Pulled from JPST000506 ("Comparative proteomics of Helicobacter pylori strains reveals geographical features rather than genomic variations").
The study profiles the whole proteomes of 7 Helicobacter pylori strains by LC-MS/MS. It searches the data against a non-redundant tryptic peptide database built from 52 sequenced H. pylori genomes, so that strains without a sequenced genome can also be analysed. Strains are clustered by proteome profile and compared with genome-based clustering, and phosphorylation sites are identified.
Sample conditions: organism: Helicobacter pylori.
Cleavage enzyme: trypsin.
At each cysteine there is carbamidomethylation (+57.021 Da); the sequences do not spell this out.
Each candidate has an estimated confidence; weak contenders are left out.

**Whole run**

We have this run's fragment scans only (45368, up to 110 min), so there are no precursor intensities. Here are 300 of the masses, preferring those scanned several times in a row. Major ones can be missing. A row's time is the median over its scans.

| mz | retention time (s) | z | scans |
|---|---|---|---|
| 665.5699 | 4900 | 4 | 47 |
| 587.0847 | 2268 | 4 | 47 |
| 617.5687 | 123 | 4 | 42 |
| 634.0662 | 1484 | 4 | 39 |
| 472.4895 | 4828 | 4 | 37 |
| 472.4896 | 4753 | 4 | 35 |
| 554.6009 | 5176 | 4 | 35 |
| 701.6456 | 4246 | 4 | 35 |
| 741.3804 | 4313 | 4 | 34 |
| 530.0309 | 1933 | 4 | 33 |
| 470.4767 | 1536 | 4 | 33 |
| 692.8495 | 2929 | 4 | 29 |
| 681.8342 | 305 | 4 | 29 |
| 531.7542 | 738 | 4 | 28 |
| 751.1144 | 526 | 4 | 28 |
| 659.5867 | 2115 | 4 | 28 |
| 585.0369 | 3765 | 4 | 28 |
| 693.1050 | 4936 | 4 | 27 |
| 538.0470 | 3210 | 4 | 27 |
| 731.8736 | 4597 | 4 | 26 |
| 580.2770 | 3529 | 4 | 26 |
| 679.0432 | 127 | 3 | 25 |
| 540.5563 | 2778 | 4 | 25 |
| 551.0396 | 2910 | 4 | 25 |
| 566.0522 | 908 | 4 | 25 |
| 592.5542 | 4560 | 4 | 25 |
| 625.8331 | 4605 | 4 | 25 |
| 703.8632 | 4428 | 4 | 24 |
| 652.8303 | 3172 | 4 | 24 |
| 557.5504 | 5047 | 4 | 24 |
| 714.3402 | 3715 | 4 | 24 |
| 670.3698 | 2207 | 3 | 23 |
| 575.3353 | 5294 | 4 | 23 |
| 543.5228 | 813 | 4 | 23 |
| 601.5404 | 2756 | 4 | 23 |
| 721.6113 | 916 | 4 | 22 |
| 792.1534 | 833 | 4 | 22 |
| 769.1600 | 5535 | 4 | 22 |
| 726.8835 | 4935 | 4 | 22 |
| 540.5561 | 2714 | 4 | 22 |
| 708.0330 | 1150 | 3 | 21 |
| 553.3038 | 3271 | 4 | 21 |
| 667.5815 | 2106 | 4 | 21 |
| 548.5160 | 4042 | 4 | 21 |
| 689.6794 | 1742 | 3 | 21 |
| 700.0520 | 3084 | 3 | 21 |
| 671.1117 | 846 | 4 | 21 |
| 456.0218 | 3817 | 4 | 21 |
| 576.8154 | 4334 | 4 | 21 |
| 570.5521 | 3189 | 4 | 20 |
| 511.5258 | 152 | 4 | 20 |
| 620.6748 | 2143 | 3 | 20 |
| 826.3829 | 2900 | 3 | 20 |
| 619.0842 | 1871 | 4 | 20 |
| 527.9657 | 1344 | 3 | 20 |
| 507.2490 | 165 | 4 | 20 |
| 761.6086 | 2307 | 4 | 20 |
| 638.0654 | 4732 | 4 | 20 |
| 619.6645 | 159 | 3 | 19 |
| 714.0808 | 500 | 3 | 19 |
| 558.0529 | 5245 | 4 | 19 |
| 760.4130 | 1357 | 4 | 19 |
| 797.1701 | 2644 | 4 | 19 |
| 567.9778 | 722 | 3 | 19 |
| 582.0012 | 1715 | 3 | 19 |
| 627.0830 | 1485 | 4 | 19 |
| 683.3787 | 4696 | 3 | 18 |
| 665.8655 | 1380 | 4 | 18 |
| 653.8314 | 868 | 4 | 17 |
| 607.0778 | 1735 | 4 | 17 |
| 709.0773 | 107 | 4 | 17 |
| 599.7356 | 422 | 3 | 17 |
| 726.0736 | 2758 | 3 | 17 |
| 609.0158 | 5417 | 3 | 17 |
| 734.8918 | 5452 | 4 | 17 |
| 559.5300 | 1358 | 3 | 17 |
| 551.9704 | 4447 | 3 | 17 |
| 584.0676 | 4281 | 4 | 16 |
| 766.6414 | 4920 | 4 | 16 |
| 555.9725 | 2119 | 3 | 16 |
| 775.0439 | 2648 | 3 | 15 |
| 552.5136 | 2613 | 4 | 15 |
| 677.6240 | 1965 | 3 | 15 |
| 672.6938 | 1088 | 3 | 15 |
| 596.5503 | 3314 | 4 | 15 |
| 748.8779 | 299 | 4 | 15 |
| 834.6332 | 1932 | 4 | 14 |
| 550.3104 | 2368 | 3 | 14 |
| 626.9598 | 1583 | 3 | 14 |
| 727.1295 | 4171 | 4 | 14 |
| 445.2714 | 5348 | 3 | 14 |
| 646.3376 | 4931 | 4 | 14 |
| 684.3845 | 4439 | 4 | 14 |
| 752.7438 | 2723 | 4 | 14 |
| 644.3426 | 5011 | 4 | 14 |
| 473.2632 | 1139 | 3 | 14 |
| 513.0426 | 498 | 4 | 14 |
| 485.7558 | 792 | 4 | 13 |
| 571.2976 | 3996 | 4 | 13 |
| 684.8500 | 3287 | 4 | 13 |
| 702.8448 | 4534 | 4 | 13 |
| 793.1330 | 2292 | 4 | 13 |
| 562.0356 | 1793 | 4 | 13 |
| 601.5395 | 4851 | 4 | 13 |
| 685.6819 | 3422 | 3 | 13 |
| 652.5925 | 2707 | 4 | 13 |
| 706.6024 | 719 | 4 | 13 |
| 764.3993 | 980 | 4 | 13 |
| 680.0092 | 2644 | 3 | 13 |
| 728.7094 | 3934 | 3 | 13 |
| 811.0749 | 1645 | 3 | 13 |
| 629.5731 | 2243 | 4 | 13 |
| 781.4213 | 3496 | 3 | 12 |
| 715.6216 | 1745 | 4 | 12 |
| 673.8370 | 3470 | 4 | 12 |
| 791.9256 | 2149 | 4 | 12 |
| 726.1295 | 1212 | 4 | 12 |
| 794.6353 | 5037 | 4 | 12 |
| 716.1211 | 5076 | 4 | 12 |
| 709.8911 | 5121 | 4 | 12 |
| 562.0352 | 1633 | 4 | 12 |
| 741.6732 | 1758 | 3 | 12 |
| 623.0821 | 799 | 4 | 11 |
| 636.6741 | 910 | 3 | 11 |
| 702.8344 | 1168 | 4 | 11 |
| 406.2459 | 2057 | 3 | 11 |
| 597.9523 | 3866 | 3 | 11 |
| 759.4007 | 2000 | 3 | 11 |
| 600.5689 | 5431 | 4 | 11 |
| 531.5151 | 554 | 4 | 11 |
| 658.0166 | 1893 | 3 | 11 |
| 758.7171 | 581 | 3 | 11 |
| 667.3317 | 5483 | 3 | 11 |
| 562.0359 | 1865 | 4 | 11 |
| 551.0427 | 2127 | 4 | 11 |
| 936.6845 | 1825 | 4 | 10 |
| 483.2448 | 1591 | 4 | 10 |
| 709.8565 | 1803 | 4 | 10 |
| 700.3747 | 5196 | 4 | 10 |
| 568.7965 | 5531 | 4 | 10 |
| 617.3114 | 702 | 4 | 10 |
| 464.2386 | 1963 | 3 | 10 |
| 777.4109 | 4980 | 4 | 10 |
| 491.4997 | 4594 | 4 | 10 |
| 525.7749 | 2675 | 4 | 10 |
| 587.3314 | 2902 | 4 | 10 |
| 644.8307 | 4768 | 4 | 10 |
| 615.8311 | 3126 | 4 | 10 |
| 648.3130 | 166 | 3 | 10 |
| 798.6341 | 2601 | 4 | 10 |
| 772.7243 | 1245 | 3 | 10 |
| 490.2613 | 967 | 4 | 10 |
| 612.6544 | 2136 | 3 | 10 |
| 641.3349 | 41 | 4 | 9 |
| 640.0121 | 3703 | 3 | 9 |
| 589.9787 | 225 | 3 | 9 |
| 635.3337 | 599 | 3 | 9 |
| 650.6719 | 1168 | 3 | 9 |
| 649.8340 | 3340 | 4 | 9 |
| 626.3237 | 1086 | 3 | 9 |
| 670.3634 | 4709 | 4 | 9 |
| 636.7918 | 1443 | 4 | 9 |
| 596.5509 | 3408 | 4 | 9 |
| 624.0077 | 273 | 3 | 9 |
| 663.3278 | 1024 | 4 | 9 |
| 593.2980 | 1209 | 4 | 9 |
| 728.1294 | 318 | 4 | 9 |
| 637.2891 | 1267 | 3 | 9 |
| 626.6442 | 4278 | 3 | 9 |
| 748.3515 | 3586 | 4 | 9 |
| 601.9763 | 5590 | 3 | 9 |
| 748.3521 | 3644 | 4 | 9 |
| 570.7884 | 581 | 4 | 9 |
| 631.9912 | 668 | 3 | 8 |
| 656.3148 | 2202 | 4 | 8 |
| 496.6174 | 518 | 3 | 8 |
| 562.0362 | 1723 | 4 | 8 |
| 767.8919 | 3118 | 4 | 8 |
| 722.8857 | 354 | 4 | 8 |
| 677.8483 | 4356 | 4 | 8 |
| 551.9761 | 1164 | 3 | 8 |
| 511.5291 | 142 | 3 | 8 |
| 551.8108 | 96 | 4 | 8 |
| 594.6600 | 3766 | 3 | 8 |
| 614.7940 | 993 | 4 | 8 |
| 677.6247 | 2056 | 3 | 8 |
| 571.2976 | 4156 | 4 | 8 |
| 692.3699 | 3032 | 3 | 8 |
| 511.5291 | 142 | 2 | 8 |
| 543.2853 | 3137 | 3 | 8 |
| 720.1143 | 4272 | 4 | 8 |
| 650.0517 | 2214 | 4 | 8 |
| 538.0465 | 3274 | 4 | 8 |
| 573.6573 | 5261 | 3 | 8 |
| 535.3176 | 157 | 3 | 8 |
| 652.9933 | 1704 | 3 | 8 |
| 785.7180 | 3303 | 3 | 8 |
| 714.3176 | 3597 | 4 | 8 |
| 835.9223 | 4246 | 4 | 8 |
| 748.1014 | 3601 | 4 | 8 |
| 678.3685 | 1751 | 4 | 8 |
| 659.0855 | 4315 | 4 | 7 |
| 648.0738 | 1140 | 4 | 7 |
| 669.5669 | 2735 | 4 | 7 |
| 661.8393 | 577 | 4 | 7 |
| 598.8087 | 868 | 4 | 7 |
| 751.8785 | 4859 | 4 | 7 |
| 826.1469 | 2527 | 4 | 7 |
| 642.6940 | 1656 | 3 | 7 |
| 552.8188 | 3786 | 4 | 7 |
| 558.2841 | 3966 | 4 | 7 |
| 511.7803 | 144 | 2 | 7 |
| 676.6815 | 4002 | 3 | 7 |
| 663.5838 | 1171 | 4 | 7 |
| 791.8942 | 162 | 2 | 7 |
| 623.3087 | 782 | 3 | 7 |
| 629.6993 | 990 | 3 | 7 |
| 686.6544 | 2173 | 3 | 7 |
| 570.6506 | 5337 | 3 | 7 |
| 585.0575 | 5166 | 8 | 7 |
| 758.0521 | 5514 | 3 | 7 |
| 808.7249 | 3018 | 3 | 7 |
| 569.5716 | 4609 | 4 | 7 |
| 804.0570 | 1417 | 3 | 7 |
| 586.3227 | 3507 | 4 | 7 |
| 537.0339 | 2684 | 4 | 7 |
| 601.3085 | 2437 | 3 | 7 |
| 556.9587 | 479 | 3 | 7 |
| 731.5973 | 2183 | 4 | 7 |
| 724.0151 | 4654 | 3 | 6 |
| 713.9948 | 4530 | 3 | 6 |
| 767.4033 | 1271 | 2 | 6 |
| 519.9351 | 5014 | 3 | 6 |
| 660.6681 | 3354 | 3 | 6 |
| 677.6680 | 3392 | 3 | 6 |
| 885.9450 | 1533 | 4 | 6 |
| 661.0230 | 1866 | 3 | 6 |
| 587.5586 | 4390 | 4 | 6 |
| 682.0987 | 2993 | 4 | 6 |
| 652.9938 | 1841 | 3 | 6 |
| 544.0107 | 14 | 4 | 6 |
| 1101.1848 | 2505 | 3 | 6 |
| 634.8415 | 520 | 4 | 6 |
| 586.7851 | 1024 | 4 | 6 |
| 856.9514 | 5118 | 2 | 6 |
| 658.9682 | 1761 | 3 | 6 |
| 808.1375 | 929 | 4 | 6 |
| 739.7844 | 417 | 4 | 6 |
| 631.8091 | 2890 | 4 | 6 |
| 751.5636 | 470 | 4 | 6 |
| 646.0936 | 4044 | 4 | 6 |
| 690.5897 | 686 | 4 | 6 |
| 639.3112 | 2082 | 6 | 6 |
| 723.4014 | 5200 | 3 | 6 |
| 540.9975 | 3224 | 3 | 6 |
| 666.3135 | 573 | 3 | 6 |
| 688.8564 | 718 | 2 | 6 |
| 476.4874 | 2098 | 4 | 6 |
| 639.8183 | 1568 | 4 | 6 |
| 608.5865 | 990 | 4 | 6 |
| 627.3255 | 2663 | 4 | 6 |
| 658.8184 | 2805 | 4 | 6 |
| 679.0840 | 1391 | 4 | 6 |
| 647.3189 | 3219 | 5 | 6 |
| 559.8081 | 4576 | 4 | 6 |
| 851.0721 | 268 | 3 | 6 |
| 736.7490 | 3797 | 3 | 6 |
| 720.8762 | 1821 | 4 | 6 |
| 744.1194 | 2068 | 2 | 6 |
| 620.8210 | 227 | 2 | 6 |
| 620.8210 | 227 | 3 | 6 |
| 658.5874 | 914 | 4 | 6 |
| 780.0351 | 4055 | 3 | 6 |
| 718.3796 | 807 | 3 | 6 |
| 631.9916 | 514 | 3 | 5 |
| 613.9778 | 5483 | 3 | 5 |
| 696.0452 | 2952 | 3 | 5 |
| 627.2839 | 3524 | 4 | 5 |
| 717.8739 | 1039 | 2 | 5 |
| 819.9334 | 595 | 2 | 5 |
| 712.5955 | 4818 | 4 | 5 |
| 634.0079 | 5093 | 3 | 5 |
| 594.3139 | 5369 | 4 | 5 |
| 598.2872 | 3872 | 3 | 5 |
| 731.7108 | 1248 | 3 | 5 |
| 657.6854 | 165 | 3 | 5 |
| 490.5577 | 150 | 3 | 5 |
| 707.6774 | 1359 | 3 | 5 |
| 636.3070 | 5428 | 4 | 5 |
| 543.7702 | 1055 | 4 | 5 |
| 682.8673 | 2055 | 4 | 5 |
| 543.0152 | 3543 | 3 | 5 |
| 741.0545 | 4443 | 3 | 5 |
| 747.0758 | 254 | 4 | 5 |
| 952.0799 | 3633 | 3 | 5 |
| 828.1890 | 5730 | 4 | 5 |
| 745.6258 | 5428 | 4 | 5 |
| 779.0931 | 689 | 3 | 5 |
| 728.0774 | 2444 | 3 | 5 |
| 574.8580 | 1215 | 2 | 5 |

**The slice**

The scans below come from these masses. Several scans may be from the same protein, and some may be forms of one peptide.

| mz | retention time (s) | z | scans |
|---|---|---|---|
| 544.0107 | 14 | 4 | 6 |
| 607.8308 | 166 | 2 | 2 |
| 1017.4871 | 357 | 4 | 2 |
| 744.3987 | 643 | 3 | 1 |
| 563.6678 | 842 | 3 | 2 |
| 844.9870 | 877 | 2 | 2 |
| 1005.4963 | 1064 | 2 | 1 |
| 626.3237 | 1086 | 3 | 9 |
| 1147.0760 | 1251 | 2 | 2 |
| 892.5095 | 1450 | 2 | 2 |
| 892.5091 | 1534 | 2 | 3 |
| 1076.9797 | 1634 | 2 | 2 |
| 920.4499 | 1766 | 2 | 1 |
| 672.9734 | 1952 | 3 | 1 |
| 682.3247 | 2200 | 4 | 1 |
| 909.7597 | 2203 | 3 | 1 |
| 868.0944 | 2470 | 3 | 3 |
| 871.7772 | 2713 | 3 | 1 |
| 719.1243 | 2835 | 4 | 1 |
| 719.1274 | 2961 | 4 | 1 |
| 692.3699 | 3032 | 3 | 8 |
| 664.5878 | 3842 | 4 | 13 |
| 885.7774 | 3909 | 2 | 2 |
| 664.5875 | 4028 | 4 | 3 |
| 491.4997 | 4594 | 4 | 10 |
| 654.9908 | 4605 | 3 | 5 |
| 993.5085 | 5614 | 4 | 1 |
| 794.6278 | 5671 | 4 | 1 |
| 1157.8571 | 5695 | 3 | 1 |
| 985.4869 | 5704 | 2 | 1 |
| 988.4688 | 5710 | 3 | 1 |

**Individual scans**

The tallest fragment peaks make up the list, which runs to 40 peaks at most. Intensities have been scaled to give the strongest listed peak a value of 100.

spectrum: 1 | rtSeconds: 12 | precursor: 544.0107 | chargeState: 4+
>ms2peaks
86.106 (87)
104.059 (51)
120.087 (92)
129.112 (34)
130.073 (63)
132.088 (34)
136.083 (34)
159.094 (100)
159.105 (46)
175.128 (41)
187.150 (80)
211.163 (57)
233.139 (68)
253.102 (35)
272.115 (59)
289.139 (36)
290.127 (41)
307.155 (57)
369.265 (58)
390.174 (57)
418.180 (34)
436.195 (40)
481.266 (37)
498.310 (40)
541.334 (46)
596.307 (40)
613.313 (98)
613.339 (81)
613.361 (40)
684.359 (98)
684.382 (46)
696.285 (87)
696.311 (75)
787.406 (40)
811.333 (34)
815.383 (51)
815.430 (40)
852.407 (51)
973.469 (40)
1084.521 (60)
Best candidate: RVLEDAMWTLFDPYECK
Assignment confidence: 99%
Could also be: n/a
From: Ribonucleoside-diphosphate reductase subunit alpha (nrdA, P55982)
Annotated peaks:
129.112 a1+
159.094 W immonium
289.139 y2-H2O+
290.127 y2-NH3+
307.155 y2+
369.265 b3+
390.174 PYE internal
418.180 y3-H2O+
436.195 y3+
481.266 b4-NH3+
498.310 b4+
596.307 b5-NH3+
613.339 b5+
684.359 b6+
696.311 y5+
811.333 y6+
815.430 b7+
1084.521 b9-H2O+

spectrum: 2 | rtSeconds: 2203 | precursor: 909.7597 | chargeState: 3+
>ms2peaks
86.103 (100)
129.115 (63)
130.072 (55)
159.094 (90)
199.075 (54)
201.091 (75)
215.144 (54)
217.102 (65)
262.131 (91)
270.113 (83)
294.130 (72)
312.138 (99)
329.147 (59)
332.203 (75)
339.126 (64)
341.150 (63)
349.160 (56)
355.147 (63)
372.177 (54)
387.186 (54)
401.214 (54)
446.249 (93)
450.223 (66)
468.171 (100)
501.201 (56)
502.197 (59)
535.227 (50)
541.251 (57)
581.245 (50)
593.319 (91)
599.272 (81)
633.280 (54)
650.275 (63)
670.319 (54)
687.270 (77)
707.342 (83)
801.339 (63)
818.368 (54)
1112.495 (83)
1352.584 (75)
Best candidate: ESASEIALNWAEAEINYQNFNNAK with an M+1 precursor
Assignment confidence: 50%
Could also be: ESASEIALN[Deamidated]WAEAEINYQNFNNAK, 5%
Either deamidation, or the instrument picked a heavier isotope.
From: Flagellar protein (DD751_06460, A0A496H262), if the peptide is right
Annotated peaks for the leading candidate:
159.094 W immonium
199.075 b2-H2O+
270.113 b3-H2O+
332.203 y3+
372.177 NWA internal
401.214 ASEI internal
446.249 y4+
593.319 y5+
599.272 b6-H2O+
670.319 b7-H2O+

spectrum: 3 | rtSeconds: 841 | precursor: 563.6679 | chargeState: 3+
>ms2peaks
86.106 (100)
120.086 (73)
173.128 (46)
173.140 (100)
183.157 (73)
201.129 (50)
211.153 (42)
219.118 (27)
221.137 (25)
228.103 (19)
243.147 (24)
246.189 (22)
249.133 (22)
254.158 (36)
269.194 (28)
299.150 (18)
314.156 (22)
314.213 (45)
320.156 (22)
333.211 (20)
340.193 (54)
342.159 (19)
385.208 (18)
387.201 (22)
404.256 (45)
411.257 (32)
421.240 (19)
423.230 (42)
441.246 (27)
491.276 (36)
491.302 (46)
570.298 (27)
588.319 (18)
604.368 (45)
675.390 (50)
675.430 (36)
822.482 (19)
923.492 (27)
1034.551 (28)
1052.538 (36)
Best candidate: SIIIPLETFALSASVK
Assignment confidence: 99%
Could also be: n/a
From: a variant or close relative of Plasminogen-binding protein PgbB (pgbB, O25534)
Annotated peaks:
173.128 a2+
201.129 b2+
246.189 y2+
314.213 b3+
320.156 TFA internal
333.211 y3+
340.193 PLE internal
404.256 y4+
491.276 y5+
604.368 y6+
675.390 y7+
822.482 y8+
923.492 y9+
1034.551 y10-H2O+
1052.538 y10+

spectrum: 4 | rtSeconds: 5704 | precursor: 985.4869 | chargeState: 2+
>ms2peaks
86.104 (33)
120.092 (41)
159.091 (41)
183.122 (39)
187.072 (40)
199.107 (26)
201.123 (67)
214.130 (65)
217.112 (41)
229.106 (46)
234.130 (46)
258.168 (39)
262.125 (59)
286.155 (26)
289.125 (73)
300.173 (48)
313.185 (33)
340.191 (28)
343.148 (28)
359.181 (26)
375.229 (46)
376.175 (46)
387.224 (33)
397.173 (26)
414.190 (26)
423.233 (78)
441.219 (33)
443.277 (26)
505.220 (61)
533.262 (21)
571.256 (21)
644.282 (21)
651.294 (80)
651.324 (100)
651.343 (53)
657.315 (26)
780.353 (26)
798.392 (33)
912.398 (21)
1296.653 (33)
Best candidate: DALNFLWVVNFPMFEK
Assignment confidence: 90%
Could also be: n/a
From: Aspartate--tRNA(Asp/Asn) ligase (aspS, A0A7K1P144)
Annotated peaks:
159.091 W immonium
187.072 b2+
313.185 VVN internal
376.175 FPM internal
397.173 b4-NH3+
414.190 b4+
423.233 y3+
505.220 PMFE internal
651.324 y5+
657.315 b6-NH3+
798.392 y6+
1296.653 y10+

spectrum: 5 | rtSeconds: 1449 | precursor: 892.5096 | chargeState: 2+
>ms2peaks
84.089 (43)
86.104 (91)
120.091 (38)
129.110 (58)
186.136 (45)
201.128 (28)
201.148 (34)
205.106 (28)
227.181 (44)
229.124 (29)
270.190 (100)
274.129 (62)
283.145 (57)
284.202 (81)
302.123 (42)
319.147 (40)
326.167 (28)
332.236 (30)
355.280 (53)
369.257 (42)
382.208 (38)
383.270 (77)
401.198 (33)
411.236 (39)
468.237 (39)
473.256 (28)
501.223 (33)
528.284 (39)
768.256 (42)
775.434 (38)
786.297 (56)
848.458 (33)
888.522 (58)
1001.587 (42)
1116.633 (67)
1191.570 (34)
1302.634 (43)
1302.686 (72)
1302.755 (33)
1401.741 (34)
Best candidate: VGILVWDLITEVNGKK
Assignment confidence: 99%
Could also be: n/a
From: HtrA (htrA, A0A5P6A791)
Annotated peaks:
270.190 b3+
284.202 GIL internal
332.236 y3+
383.270 b4+
528.284 WDLI internal
775.434 y7+
888.522 y8+
1001.587 y9+
1116.633 y10+
1302.686 y11+
1401.741 y12+

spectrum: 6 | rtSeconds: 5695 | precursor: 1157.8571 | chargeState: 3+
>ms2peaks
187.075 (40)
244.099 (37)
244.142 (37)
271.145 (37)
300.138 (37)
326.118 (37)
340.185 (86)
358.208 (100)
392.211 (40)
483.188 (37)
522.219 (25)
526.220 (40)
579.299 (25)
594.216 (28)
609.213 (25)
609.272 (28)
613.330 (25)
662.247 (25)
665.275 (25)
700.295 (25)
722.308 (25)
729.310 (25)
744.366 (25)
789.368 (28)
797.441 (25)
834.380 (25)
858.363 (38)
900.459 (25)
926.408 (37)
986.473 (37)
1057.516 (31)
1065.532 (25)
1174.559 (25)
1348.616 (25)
Best candidate: DANNNPIELPQHMFMSIAMFLAQNEQEPNK
Assignment confidence: 60%
Could also be: n/a
From: Ribonucleoside-diphosphate reductase subunit alpha (nrdA, P55982), if the peptide is right
Annotated peaks:
187.075 b2+
300.138 ANN internal
358.208 y3+
392.211 MFL internal
744.366 y6+
986.473 y8+
1057.516 y9+

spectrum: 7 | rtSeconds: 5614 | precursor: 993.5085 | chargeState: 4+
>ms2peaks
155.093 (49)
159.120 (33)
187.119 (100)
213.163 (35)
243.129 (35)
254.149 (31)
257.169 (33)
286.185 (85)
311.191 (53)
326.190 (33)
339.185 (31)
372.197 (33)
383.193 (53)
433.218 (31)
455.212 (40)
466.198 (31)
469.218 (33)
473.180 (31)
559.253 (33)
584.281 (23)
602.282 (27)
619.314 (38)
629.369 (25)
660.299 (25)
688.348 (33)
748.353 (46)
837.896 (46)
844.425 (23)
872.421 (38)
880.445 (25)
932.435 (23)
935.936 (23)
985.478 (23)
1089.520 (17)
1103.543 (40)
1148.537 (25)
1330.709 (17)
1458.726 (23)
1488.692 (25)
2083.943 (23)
Best candidate: SVVLPGVEGEFGVLYGHSNMITLLQAGVIEIETENQK
Assignment confidence: 60%
Could also be: n/a
From: ATP synthase epsilon chain (atpC, P56084), if the peptide is right
Annotated peaks:
159.120 a2+
254.149 PGV internal
257.169 y2-H2O+
286.185 b3+
372.197 y3-NH3+
383.193 PGVE internal
433.218 EFGV internal
602.282 y5-NH3+
619.314 y5+
748.353 y6+
844.425 y7-NH3+
1103.543 y9+
1330.709 y12+
1458.726 y13+

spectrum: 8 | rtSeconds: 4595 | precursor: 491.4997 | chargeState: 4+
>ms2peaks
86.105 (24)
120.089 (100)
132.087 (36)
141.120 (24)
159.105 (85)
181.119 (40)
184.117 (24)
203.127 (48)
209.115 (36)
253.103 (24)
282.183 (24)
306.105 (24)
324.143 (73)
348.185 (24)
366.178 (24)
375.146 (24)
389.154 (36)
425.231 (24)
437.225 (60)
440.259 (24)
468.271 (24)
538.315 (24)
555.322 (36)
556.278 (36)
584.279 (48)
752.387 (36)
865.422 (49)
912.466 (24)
Best candidate: AHDLFPALWVCDLFMK
Assignment confidence: 99%
Could also be: n/a
From: a variant or close relative of Ribonucleoside-diphosphate reductase subunit alpha (nrdA, P55982)
Annotated peaks:
181.119 a2+
209.115 b2+
282.183 PAL internal
324.143 b3+
375.146 VCD internal
389.154 CDL internal
425.231 y3+
437.225 b4+
468.271 PALW internal
538.315 y4+
584.279 b5+
752.387 b7+
865.422 b8+
912.466 y7+

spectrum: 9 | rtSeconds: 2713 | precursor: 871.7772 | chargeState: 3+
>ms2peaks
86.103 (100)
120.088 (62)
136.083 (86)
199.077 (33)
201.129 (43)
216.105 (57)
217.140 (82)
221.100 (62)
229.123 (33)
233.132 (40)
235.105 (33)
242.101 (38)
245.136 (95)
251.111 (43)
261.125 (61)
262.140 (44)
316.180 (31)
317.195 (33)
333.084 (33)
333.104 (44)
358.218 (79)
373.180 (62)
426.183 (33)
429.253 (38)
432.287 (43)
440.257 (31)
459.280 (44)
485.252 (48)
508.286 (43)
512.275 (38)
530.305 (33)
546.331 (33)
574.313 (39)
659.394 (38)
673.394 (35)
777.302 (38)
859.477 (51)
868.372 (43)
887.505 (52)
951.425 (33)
Best candidate: TPFLAPYIACGDYGSLDLLNTALK
Assignment confidence: 60%
Could also be: n/a
From: tRNA pseudouridine synthase A (truA, A0A2T6VP93), if the peptide is right
Annotated peaks:
432.287 y4+
530.305 b5+
546.331 y5+

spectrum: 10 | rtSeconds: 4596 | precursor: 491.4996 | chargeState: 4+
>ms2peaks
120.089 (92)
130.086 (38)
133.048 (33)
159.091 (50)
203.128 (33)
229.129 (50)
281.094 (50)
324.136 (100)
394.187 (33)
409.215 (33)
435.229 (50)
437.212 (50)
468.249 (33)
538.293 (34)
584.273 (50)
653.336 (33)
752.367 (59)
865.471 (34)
Best candidate: AHDLFPALWVCDLFMK
Assignment confidence: 90%
Could also be: n/a
From: a variant or close relative of Ribonucleoside-diphosphate reductase subunit alpha (nrdA, P55982)
Annotated peaks:
130.086 y1-NH3+
159.091 W immonium
324.136 b3+
409.215 a4+
437.212 b4+
538.293 y4+
584.273 b5+
653.336 y5+
752.367 b7+
865.471 b8+

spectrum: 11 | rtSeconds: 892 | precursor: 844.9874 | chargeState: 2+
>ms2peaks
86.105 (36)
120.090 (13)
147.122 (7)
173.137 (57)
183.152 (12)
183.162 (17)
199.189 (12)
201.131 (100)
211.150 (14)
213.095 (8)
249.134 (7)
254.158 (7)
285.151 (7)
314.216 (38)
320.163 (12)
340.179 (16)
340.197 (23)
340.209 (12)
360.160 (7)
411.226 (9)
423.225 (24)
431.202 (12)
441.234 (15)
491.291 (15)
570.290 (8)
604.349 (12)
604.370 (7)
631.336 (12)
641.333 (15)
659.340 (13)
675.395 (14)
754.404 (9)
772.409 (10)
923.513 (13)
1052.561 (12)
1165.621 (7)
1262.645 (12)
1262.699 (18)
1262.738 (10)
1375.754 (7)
Same neutral mass as scan 3, in a different charge state. The peaks in common include scan 3's b2+, b3+, y6+, y7+, y9+ and y10+.
Best candidate: SIIIPLETFALSASVK
Assignment confidence: 99%
Could also be: n/a
From: a variant or close relative of Plasminogen-binding protein PgbB (pgbB, O25534)
Annotated peaks:
201.131 b2+
314.216 b3+
320.163 TFA internal
441.234 PLET internal
491.291 y5+
604.370 y6+
659.340 PLETFA internal
675.395 y7+
923.513 y9+
1052.561 y10+
1165.621 y11+
1262.699 y12+
1375.754 y13+

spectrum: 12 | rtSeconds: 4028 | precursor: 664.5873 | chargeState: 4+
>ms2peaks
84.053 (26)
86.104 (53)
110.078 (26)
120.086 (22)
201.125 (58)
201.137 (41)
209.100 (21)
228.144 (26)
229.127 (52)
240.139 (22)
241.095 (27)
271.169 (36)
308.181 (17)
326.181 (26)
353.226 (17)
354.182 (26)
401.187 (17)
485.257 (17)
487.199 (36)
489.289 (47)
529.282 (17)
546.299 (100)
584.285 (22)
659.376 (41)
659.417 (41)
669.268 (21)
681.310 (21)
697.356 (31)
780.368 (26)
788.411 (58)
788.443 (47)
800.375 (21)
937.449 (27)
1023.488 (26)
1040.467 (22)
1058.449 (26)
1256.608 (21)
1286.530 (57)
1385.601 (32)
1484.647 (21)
Best candidate: DLEEIEAHAYDVVLNGVELGGGSIR
Assignment confidence: 45%
Could also be: DIEEIEAHAYDVVLNGVELGGGSIR, 45%
The sequence fits with Ile and with Leu.
From: Aspartate--tRNA(Asp/Asn) ligase (aspS, A0A7K1P144)
Annotated peaks for the leading candidate:
201.125 a2+
209.100 AH internal
229.127 b2+
271.169 y2-NH3+
485.257 LEEI internal
487.199 b4+
489.289 y5+
529.282 y6-NH3+
546.299 y6+
659.376 y7+
788.411 y8+
800.375 b7+
937.449 b8+
1286.530 b11+
1385.601 b12+
1484.647 b13+

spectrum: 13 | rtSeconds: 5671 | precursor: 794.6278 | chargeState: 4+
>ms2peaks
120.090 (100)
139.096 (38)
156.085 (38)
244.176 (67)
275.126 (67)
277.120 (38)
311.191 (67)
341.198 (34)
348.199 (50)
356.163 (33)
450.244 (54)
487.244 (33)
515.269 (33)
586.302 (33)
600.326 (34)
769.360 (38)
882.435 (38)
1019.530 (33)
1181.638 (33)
Best candidate: FELPLMEVGDCFMDSSNAIFSNIAKDPK
Assignment confidence: 60%
Could also be: n/a
From: a variant or close relative of Aspartate--tRNA(Asp/Asn) ligase (aspS, A0A7K1P144), if the peptide is right
Annotated peaks:
277.120 b2+
487.244 b4+
600.326 b5+
1019.530 y9+

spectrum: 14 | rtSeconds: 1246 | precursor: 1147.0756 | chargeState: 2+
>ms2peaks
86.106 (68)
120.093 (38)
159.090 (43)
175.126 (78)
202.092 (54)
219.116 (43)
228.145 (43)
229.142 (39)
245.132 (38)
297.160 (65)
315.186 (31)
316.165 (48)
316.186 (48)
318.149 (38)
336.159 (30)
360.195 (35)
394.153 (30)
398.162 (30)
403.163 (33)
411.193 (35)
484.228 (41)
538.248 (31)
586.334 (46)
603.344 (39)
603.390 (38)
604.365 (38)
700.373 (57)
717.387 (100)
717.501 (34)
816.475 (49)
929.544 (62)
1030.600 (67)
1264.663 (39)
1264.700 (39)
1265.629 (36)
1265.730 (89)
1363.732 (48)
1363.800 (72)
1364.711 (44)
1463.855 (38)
Best candidate: LNSAEDNSVVSFTLVNPFALR
Assignment confidence: 90%
Could also be: n/a
From: Flagellar assembly factor FliW (fliW2, A0A0B2EGF8)
Annotated peaks:
175.126 y1+
297.160 b3-H2O+
316.165 PFA internal
336.159 SFT internal
586.334 y5-NH3+
603.344 y5+
700.373 y6-NH3+
717.387 y6+
816.475 y7+
929.544 y8+
1030.600 y9+
1264.700 y11+
1363.800 y12+

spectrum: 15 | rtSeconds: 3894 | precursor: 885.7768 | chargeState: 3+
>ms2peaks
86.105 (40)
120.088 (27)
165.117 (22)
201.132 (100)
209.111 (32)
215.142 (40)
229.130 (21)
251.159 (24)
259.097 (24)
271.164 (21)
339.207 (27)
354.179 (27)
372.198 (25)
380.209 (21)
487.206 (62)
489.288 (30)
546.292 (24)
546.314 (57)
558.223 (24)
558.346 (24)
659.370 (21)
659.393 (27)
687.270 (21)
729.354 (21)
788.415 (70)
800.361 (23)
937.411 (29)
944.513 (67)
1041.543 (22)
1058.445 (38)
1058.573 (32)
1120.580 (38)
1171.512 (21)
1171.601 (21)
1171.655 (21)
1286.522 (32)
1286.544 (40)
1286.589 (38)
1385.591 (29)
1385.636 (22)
Best candidate: DLEEIEAHAYDVVLNGVELGGGSIR
Assignment confidence: 50%
Could also be: DIEEIEAHAYDVVLNGVELGGGSIR, 50%
The sequence fits with Ile and with Leu.
From: Aspartate--tRNA(Asp/Asn) ligase (aspS, A0A7K1P144)
Annotated peaks for the leading candidate:
487.206 b4+
489.288 y5+
546.292 y6+
659.393 y7+
729.354 b6+
788.415 y8+
800.361 b7+
937.411 b8+
944.513 y10+
1041.543 y11-NH3+
1058.573 y11+
1171.512 b10+
1171.655 y12+
1286.544 b11+
1385.636 b12+

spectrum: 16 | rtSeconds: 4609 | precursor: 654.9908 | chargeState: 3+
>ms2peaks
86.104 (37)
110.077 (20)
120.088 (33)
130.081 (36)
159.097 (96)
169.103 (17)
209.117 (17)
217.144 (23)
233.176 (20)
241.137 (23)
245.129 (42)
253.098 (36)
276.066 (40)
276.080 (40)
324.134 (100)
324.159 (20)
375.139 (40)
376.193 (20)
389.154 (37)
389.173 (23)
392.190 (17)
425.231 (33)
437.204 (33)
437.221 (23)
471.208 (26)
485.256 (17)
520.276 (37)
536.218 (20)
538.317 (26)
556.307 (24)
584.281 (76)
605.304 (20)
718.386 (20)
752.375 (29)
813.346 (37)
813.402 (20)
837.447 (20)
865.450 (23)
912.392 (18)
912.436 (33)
The same neutral mass as scan 10, in a different charge state and at about the same time. Recurring here: scan 10's b3+, b4+, b5+ and b7+.
Best candidate: AHDLFPALWVCDLFMK
Assignment confidence: 99%
Could also be: n/a
From: a variant or close relative of Ribonucleoside-diphosphate reductase subunit alpha (nrdA, P55982)
Annotated peaks:
130.081 y1-NH3+
324.134 b3+
375.139 VCD internal
376.193 DLF internal
389.154 CDL internal
425.231 y3+
437.221 b4+
536.218 CDLF internal
538.317 y4+
584.281 b5+
752.375 b7+
813.346 y6+
865.450 b8+
912.436 y7+

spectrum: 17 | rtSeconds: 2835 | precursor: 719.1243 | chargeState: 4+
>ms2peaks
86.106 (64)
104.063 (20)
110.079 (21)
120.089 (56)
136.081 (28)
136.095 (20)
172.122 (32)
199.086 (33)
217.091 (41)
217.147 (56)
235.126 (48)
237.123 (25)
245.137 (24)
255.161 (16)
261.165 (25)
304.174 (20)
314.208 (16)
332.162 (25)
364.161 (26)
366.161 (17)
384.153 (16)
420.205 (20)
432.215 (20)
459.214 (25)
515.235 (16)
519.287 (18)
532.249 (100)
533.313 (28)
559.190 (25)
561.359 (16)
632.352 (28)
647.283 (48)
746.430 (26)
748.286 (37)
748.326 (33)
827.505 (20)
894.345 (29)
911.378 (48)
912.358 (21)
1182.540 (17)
Best candidate: MLSEFLLANPHVLLISAIYTNDNER
Assignment confidence: 90%
Could also be: n/a
From: a variant or close relative of Methyl-accepting chemotaxis protein (EGM89_02195, A0AB74KLL5)
Annotated peaks:
245.137 b2+
304.174 a3+
314.208 LIS internal
332.162 b3+
366.161 y6-NH3++
420.205 ANPH internal
515.235 y4-H2O+
647.283 y5+
748.326 y6+
894.345 y7-NH3+
911.378 y7+
1182.540 y10+

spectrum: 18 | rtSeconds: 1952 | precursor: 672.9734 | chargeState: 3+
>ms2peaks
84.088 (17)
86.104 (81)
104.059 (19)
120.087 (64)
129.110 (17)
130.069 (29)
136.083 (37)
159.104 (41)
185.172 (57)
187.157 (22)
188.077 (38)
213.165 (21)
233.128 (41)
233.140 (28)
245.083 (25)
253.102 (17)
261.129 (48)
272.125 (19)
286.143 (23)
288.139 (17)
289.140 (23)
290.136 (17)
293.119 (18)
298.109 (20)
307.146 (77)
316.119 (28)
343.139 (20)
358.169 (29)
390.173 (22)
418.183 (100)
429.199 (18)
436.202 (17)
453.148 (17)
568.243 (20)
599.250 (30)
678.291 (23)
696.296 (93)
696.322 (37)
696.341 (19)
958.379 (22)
Compared with scan 1, the neutral mass is about 156.12 Da lighter. Shared peaks include scan 1's y2+, y3+ and y5+.
Best candidate: VLEDAMWTLFDPYECK
Assignment confidence: 90%
Could also be: n/a
From: Ribonucleoside-diphosphate reductase subunit alpha (nrdA, P55982)
Annotated peaks:
213.165 b2+
298.109 EDA-H2O internal
307.146 y2+
316.119 EDA internal
390.173 PYE internal
418.183 y3-H2O+
429.199 LEDA internal
436.202 y3+
453.148 YEC internal
599.250 y4+
678.291 y5-H2O+
696.296 y5+
958.379 y7+

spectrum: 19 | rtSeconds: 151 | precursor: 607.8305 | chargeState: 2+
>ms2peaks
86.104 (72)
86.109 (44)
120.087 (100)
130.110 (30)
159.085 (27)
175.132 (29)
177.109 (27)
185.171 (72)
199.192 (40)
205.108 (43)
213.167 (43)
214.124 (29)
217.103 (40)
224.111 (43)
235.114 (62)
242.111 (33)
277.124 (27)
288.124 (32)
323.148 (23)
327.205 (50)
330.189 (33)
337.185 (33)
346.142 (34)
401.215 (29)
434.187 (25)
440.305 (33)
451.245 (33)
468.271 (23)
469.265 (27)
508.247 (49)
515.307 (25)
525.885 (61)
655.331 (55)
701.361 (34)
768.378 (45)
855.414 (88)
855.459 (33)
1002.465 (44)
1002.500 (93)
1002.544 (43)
Best candidate: VLFSLFGFER
Assignment confidence: 99%
Could also be: n/a
From: a variant or close relative of Threonine synthase (thrC, O24924)
Annotated peaks:
185.171 a2+
213.167 b2+
434.187 y3-NH3+
451.245 y3+
508.247 y4+
655.331 y5+
768.378 y6+
855.414 y7+
1002.500 y8+

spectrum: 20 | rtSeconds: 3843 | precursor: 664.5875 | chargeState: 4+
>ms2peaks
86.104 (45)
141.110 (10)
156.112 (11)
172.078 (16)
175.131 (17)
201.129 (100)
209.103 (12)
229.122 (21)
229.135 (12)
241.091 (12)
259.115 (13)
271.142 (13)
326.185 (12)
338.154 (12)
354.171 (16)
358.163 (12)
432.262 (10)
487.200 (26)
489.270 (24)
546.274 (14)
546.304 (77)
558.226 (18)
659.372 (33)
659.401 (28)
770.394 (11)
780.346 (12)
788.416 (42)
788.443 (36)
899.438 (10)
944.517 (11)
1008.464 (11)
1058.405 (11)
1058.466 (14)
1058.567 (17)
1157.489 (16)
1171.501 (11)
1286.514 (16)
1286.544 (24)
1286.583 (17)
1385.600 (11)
Best candidate: DLEEIEAHAYDVVLNGVELGGGSIR
Assignment confidence: 50%
Could also be: DIEEIEAHAYDVVLNGVELGGGSIR, 50%
The sequence fits with Ile and with Leu.
From: Aspartate--tRNA(Asp/Asn) ligase (aspS, A0A7K1P144)
Annotated peaks for the leading candidate:
201.129 a2+
209.103 AH internal
229.122 b2+
271.142 NGV internal
358.163 b3+
432.262 y4+
487.200 b4+
489.270 y5+
546.304 y6+
659.372 y7+
770.394 y8-H2O+
788.416 y8+
944.517 y10+
1008.464 b9+
1058.567 y11+
1171.501 b10+
1286.544 b11+
1385.600 b12+

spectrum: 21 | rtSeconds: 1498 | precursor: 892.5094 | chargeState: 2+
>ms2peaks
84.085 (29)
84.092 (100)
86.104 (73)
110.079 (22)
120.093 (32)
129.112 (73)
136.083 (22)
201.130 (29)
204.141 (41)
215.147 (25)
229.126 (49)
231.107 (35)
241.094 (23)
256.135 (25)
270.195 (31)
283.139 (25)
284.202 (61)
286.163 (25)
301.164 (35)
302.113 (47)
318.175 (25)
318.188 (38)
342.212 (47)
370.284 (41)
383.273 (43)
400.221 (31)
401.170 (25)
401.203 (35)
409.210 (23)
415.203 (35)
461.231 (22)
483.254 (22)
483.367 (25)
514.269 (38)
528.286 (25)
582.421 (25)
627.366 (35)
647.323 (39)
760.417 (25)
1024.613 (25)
Best candidate: KVGILVWDLITEVNGK
Assignment confidence: 90%
Could also be: n/a
From: HtrA (htrA, A0A5P6A791)
Annotated peaks:
318.175 y3+
400.221 y4-NH3+
760.417 y7+
1024.613 b9+

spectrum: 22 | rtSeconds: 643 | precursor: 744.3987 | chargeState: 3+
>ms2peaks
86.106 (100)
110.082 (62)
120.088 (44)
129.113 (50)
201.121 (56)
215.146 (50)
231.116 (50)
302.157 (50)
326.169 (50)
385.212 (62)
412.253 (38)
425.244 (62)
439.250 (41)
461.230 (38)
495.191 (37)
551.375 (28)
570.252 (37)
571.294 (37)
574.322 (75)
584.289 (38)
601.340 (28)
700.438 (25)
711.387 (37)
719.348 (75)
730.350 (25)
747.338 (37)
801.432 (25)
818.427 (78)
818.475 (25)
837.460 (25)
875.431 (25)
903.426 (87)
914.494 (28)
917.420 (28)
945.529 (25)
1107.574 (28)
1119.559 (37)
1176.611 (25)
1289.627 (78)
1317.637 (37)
Best candidate: RLGPCYVGPFGLLQVAADGIK
Assignment confidence: 90%
Could also be: n/a
From: NADH-quinone oxidoreductase subunit H (nuoH, O25857)
Annotated peaks:
129.113 a1+
412.253 GLLQ internal
574.322 y6+
584.289 b5+
719.348 a6+
730.350 b6-NH3+
747.338 b6+
801.432 y8+
875.431 a8+
903.426 b8+
914.494 y9+
1317.637 b12+

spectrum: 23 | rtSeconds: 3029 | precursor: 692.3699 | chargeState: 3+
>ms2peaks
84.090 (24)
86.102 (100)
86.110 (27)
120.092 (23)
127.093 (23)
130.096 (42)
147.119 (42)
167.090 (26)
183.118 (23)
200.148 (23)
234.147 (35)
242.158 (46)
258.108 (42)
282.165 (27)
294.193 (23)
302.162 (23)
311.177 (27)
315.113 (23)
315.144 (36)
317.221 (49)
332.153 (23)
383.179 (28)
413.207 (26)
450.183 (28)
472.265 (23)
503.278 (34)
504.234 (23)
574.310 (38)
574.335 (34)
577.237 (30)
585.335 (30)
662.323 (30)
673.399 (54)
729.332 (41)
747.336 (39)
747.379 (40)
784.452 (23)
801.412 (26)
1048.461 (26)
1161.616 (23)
Best candidate: LGPCYVGPFGLLQVAADGIK
Assignment confidence: 90%
Could also be: n/a
From: NADH-quinone oxidoreductase subunit H (nuoH, O25857)
Annotated peaks:
258.108 AAD internal
315.113 GPC internal
317.221 y3+
503.278 y5+
574.310 y6+
577.237 PCYVG internal
673.399 y7+
729.332 b7-H2O+
747.336 b7+
801.412 y8+
1048.461 b10+
1161.616 b11+

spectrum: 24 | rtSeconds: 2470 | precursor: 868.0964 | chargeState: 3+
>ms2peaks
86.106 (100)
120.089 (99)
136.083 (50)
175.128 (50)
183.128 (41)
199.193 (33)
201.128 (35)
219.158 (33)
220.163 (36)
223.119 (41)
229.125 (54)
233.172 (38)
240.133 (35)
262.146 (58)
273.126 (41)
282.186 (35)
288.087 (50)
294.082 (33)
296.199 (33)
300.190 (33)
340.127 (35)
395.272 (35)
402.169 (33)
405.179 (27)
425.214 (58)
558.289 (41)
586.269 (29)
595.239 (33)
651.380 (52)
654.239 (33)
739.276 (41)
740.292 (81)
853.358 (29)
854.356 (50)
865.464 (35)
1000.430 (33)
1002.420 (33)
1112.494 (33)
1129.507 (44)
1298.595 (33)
Best candidate: ILSVVSGQEFNYDGDIVDLLYDK
Assignment confidence: 60%
Could also be: n/a
From: Plasminogen-binding protein PgbB (pgbB, O25534), if the peptide is right
Annotated peaks:
262.146 y2+
296.199 b3-H2O+
395.272 b4-H2O+
425.214 y3+
651.380 y5+
865.464 y7+

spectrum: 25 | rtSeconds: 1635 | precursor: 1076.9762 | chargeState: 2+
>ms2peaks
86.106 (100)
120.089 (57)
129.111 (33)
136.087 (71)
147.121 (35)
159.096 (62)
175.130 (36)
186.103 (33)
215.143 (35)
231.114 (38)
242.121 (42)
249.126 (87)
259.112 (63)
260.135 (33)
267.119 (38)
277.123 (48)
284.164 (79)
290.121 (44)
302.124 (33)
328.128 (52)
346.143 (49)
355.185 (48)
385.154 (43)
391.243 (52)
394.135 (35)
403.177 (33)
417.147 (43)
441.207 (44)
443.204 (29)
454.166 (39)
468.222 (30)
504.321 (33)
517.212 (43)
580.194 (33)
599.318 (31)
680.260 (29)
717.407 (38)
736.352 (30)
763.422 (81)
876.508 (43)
Best candidate: EFSGNYDDWYIASTLMIK
Assignment confidence: 90%
Could also be: n/a
From: Probable ATP-binding protein YbiT (HG562_02675, A0AAE7TSG8)
Annotated peaks:
249.126 a2+
259.112 b2-H2O+
277.123 b2+
346.143 b3-H2O+
391.243 y3+
403.177 b4-H2O+
504.321 y4+
517.212 b5-H2O+
580.194 YDDW internal
680.260 b6-H2O+
763.422 y7+
876.508 y8+

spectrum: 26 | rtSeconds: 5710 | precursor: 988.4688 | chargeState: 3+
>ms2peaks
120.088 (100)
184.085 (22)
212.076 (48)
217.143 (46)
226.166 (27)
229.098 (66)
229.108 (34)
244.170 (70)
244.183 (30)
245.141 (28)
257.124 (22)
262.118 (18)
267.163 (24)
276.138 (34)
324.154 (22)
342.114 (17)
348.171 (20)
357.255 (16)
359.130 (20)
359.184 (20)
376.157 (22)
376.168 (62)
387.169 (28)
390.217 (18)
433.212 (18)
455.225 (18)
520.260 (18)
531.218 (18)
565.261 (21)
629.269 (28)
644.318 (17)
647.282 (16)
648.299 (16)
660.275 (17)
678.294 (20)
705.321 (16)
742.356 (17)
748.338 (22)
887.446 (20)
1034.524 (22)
Best candidate: NNFIGGGVFNDPFFQQFFGDLGGMIPK
Assignment confidence: 60%
Could also be: n/a
From: HtrA (htrA, A0A5P6A791), if the peptide is right
Annotated peaks:
229.098 b2+
244.170 y2+
348.171 a3+
357.255 y3+
359.130 b3-NH3+
376.157 b3+
433.212 FGDL internal
520.260 PFFQ internal
742.356 b8-NH3+
887.446 y9+
1034.524 y10+

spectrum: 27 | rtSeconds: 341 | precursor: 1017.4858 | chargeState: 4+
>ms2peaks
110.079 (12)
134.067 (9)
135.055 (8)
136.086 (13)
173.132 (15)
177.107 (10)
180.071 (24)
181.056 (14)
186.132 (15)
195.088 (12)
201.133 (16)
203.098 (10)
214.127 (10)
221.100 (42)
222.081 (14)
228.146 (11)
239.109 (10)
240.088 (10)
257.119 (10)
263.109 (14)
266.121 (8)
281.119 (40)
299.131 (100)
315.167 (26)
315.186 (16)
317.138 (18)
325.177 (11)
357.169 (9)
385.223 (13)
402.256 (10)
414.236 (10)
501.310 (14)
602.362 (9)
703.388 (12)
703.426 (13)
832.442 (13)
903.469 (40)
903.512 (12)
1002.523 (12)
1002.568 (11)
Best candidate: no reliable match

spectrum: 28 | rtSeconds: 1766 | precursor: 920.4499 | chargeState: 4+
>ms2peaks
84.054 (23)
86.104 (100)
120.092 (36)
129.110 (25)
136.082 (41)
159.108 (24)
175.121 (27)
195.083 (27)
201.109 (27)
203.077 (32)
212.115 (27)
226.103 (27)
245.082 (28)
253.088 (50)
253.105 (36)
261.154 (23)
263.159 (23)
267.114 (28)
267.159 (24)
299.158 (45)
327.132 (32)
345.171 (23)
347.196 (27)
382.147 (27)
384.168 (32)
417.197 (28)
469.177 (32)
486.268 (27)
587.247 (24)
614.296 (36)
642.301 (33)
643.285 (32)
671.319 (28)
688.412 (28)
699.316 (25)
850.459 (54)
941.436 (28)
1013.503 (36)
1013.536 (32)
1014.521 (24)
Best candidate: no confident match

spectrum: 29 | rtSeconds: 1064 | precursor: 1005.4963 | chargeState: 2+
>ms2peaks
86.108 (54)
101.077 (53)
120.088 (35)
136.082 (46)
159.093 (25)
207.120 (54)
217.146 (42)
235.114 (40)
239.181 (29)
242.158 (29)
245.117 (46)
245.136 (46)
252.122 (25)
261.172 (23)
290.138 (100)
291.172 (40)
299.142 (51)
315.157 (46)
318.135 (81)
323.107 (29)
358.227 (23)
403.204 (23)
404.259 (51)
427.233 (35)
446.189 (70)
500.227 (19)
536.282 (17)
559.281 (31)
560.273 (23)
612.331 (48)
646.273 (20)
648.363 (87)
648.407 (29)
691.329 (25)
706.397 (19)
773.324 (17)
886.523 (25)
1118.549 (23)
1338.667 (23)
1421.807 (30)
Best candidate: MWQIIGYDQNIPFLSGK
Assignment confidence: 99%
Could also be: n/a
From: Flagellar protein (DD751_06460, A0A496H262)
Annotated peaks:
159.093 W immonium
290.138 a2+
291.172 y3+
318.135 b2+
404.259 y4+
446.189 b3+
559.281 b4+
648.363 y6+
1118.549 y10+
1338.667 y12+

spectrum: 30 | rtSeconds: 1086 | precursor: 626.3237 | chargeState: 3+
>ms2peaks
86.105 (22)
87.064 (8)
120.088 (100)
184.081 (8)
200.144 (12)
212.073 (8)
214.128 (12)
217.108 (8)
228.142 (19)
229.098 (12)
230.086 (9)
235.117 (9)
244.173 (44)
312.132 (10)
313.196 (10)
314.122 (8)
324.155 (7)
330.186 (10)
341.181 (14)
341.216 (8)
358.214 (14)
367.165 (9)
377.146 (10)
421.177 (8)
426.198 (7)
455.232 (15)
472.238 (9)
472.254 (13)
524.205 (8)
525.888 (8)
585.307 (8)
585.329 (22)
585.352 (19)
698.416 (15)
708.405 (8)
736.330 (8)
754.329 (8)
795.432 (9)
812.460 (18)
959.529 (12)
Best candidate: VNNTLNDFFNLLNNPK
Assignment confidence: 90%
Could also be: n/a
From: Methyl-accepting chemotaxis protein (EGM89_02195, A0AB74KLL5)
Annotated peaks:
244.173 y2+
341.181 y3-NH3+
341.216 NLL internal
358.214 y3+
377.146 NDF internal
455.232 y4-NH3+
472.254 y4+
524.205 NDFF internal
585.329 y5+
698.416 y6+
754.329 b7-NH3+
795.432 y7-NH3+
812.460 y7+
959.529 y8+

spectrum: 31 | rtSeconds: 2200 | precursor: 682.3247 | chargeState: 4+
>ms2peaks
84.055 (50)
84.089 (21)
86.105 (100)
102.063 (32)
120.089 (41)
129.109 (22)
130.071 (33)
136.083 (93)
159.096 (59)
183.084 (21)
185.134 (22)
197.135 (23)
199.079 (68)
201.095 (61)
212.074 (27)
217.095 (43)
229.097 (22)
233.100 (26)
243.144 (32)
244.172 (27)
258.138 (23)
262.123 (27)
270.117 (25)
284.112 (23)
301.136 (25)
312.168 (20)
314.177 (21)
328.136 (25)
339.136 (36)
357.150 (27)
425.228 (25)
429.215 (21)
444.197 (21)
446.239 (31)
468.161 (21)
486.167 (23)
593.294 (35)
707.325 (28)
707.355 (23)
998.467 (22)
Best candidate: ESASEIALNWAEAEINYQNFNNAK
Assignment confidence: 60%
Could also be: n/a
From: Flagellar protein (DD751_06460, A0A496H262), if the peptide is right
Annotated peaks:
199.079 b2-H2O+
270.117 b3-H2O+
314.177 y3-H2O+
357.150 b4-H2O+
429.215 y4-NH3+
446.239 y4+
486.167 b5-H2O+
593.294 y5+
707.355 y6+
998.467 y8+

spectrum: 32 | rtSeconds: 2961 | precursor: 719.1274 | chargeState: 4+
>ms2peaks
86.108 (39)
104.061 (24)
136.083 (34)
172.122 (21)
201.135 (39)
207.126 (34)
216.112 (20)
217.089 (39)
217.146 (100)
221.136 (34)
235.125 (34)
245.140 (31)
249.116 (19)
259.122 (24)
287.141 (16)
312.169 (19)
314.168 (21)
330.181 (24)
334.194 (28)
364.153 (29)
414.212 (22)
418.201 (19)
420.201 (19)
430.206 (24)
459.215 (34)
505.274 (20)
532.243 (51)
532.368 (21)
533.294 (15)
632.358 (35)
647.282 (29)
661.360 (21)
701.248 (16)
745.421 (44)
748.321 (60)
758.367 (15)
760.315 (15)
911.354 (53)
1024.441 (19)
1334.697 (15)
The same precursor as scan 17, but 2 min later. The peaks in common include scan 17's b2+, y5+ and y6+.
Best candidate: MLSEFLLANPHVLLISAIYTNDNER
Assignment confidence: 90%
Could also be: n/a
From: a variant or close relative of Methyl-accepting chemotaxis protein (EGM89_02195, A0AB74KLL5)
Annotated peaks:
245.140 b2+
287.141 y2-NH3+
364.153 SEF internal
418.201 y3+
420.201 ANPH internal
647.282 y5+
748.321 y6+
911.354 y7+
1024.441 y8+
1334.697 b12-H2O+

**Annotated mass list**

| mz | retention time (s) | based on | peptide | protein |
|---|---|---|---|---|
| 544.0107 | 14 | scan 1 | RVLEDAMWTLFDPYECK | nrdA |
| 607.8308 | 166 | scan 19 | VLFSLFGFER | a variant or close relative of thrC |
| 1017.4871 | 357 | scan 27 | unknown | - |
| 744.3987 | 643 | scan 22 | RLGPCYVGPFGLLQVAADGIK | nuoH |
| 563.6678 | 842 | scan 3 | SIIIPLETFALSASVK | a variant or close relative of pgbB |
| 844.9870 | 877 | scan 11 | SIIIPLETFALSASVK | a variant or close relative of pgbB |
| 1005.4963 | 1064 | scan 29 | MWQIIGYDQNIPFLSGK | Flagellar protein (A0A496H262) |
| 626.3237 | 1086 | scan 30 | VNNTLNDFFNLLNNPK | Methyl-accepting chemotaxis protein (A0AB74KLL5) |
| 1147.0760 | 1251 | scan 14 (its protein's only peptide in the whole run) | LNSAEDNSVVSFTLVNPFALR | fliW2 (rests on one peptide) |
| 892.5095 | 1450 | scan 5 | VGILVWDLITEVNGKK | htrA |
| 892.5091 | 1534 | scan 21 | KVGILVWDLITEVNGK | htrA |
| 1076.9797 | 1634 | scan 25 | EFSGNYDDWYIASTLMIK | Probable ATP-binding protein YbiT (A0AAE7TSG8) |
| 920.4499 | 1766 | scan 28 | unknown | - |
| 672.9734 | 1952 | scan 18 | VLEDAMWTLFDPYECK | nrdA |
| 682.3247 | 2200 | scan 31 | ESASEIALNWAEAEINYQNFNNAK (uncertain) | Flagellar protein (A0A496H262), if the peptide is right |
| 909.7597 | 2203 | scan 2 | ESASEIALNWAEAEINYQNFNNAK with an M+1 precursor (uncertain) | Flagellar protein (A0A496H262), if the peptide is right |
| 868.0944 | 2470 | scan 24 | ILSVVSGQEFNYDGDIVDLLYDK (uncertain) | pgbB, if the peptide is right |
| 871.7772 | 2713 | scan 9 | TPFLAPYIACGDYGSLDLLNTALK (uncertain) | truA, if the peptide is right |
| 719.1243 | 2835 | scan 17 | MLSEFLLANPHVLLISAIYTNDNER | a variant or close relative of Methyl-accepting chemotaxis protein (A0AB74KLL5) |
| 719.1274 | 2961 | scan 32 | MLSEFLLANPHVLLISAIYTNDNER | a variant or close relative of Methyl-accepting chemotaxis protein (A0AB74KLL5) |
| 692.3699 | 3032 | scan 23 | LGPCYVGPFGLLQVAADGIK | nuoH |
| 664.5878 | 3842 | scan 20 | DLEEIEAHAYDVVLNGVELGGGSIR (I or L uncertain) | aspS |
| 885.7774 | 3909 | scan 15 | DLEEIEAHAYDVVLNGVELGGGSIR (I or L uncertain) | aspS |
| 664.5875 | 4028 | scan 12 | DLEEIEAHAYDVVLNGVELGGGSIR (I or L uncertain) | aspS |
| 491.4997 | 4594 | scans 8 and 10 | AHDLFPALWVCDLFMK | a variant or close relative of nrdA |
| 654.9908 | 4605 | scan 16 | AHDLFPALWVCDLFMK | a variant or close relative of nrdA |
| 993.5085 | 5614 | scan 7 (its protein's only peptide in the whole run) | SVVLPGVEGEFGVLYGHSNMITLLQAGVIEIETENQK (uncertain) | atpC, if the peptide is right (rests on one peptide) |
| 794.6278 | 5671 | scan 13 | FELPLMEVGDCFMDSSNAIFSNIAKDPK (uncertain) | a variant or close relative of aspS, if the peptide is right |
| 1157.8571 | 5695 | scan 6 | DANNNPIELPQHMFMSIAMFLAQNEQEPNK (uncertain) | nrdA, if the peptide is right |
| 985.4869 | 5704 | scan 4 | DALNFLWVVNFPMFEK | aspS |
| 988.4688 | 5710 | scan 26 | NNFIGGGVFNDPFFQQFFGDLGGMIPK (uncertain) | htrA, if the peptide is right |

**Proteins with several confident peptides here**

- Scans 1, 8, 10, 16 and 18: 3 peptides of Ribonucleoside-diphosphate reductase subunit alpha (nrdA, P55982) or of its close relatives. Scan 6 may belong here too.
- Scans 4, 12, 15 and 20: 2 peptides of Aspartate--tRNA(Asp/Asn) ligase (aspS, A0A7K1P144). These scans cover residues 420-435 and 457-481 of its 577 residues. Scan 13 may belong here too.
- Scans 5 and 21: 2 peptides of HtrA (htrA, A0A5P6A791). These scans cover residues 311-327 of its 476 residues. Scan 26 may belong here too.
- Scans 17, 30 and 32: 2 peptides of Methyl-accepting chemotaxis protein (EGM89_02195, A0AB74KLL5) or of its close relatives.
- Scans 22 and 23: 2 peptides of NADH-quinone oxidoreductase subunit H (nuoH, O25857). These scans cover residues 40-60 of its 329 residues.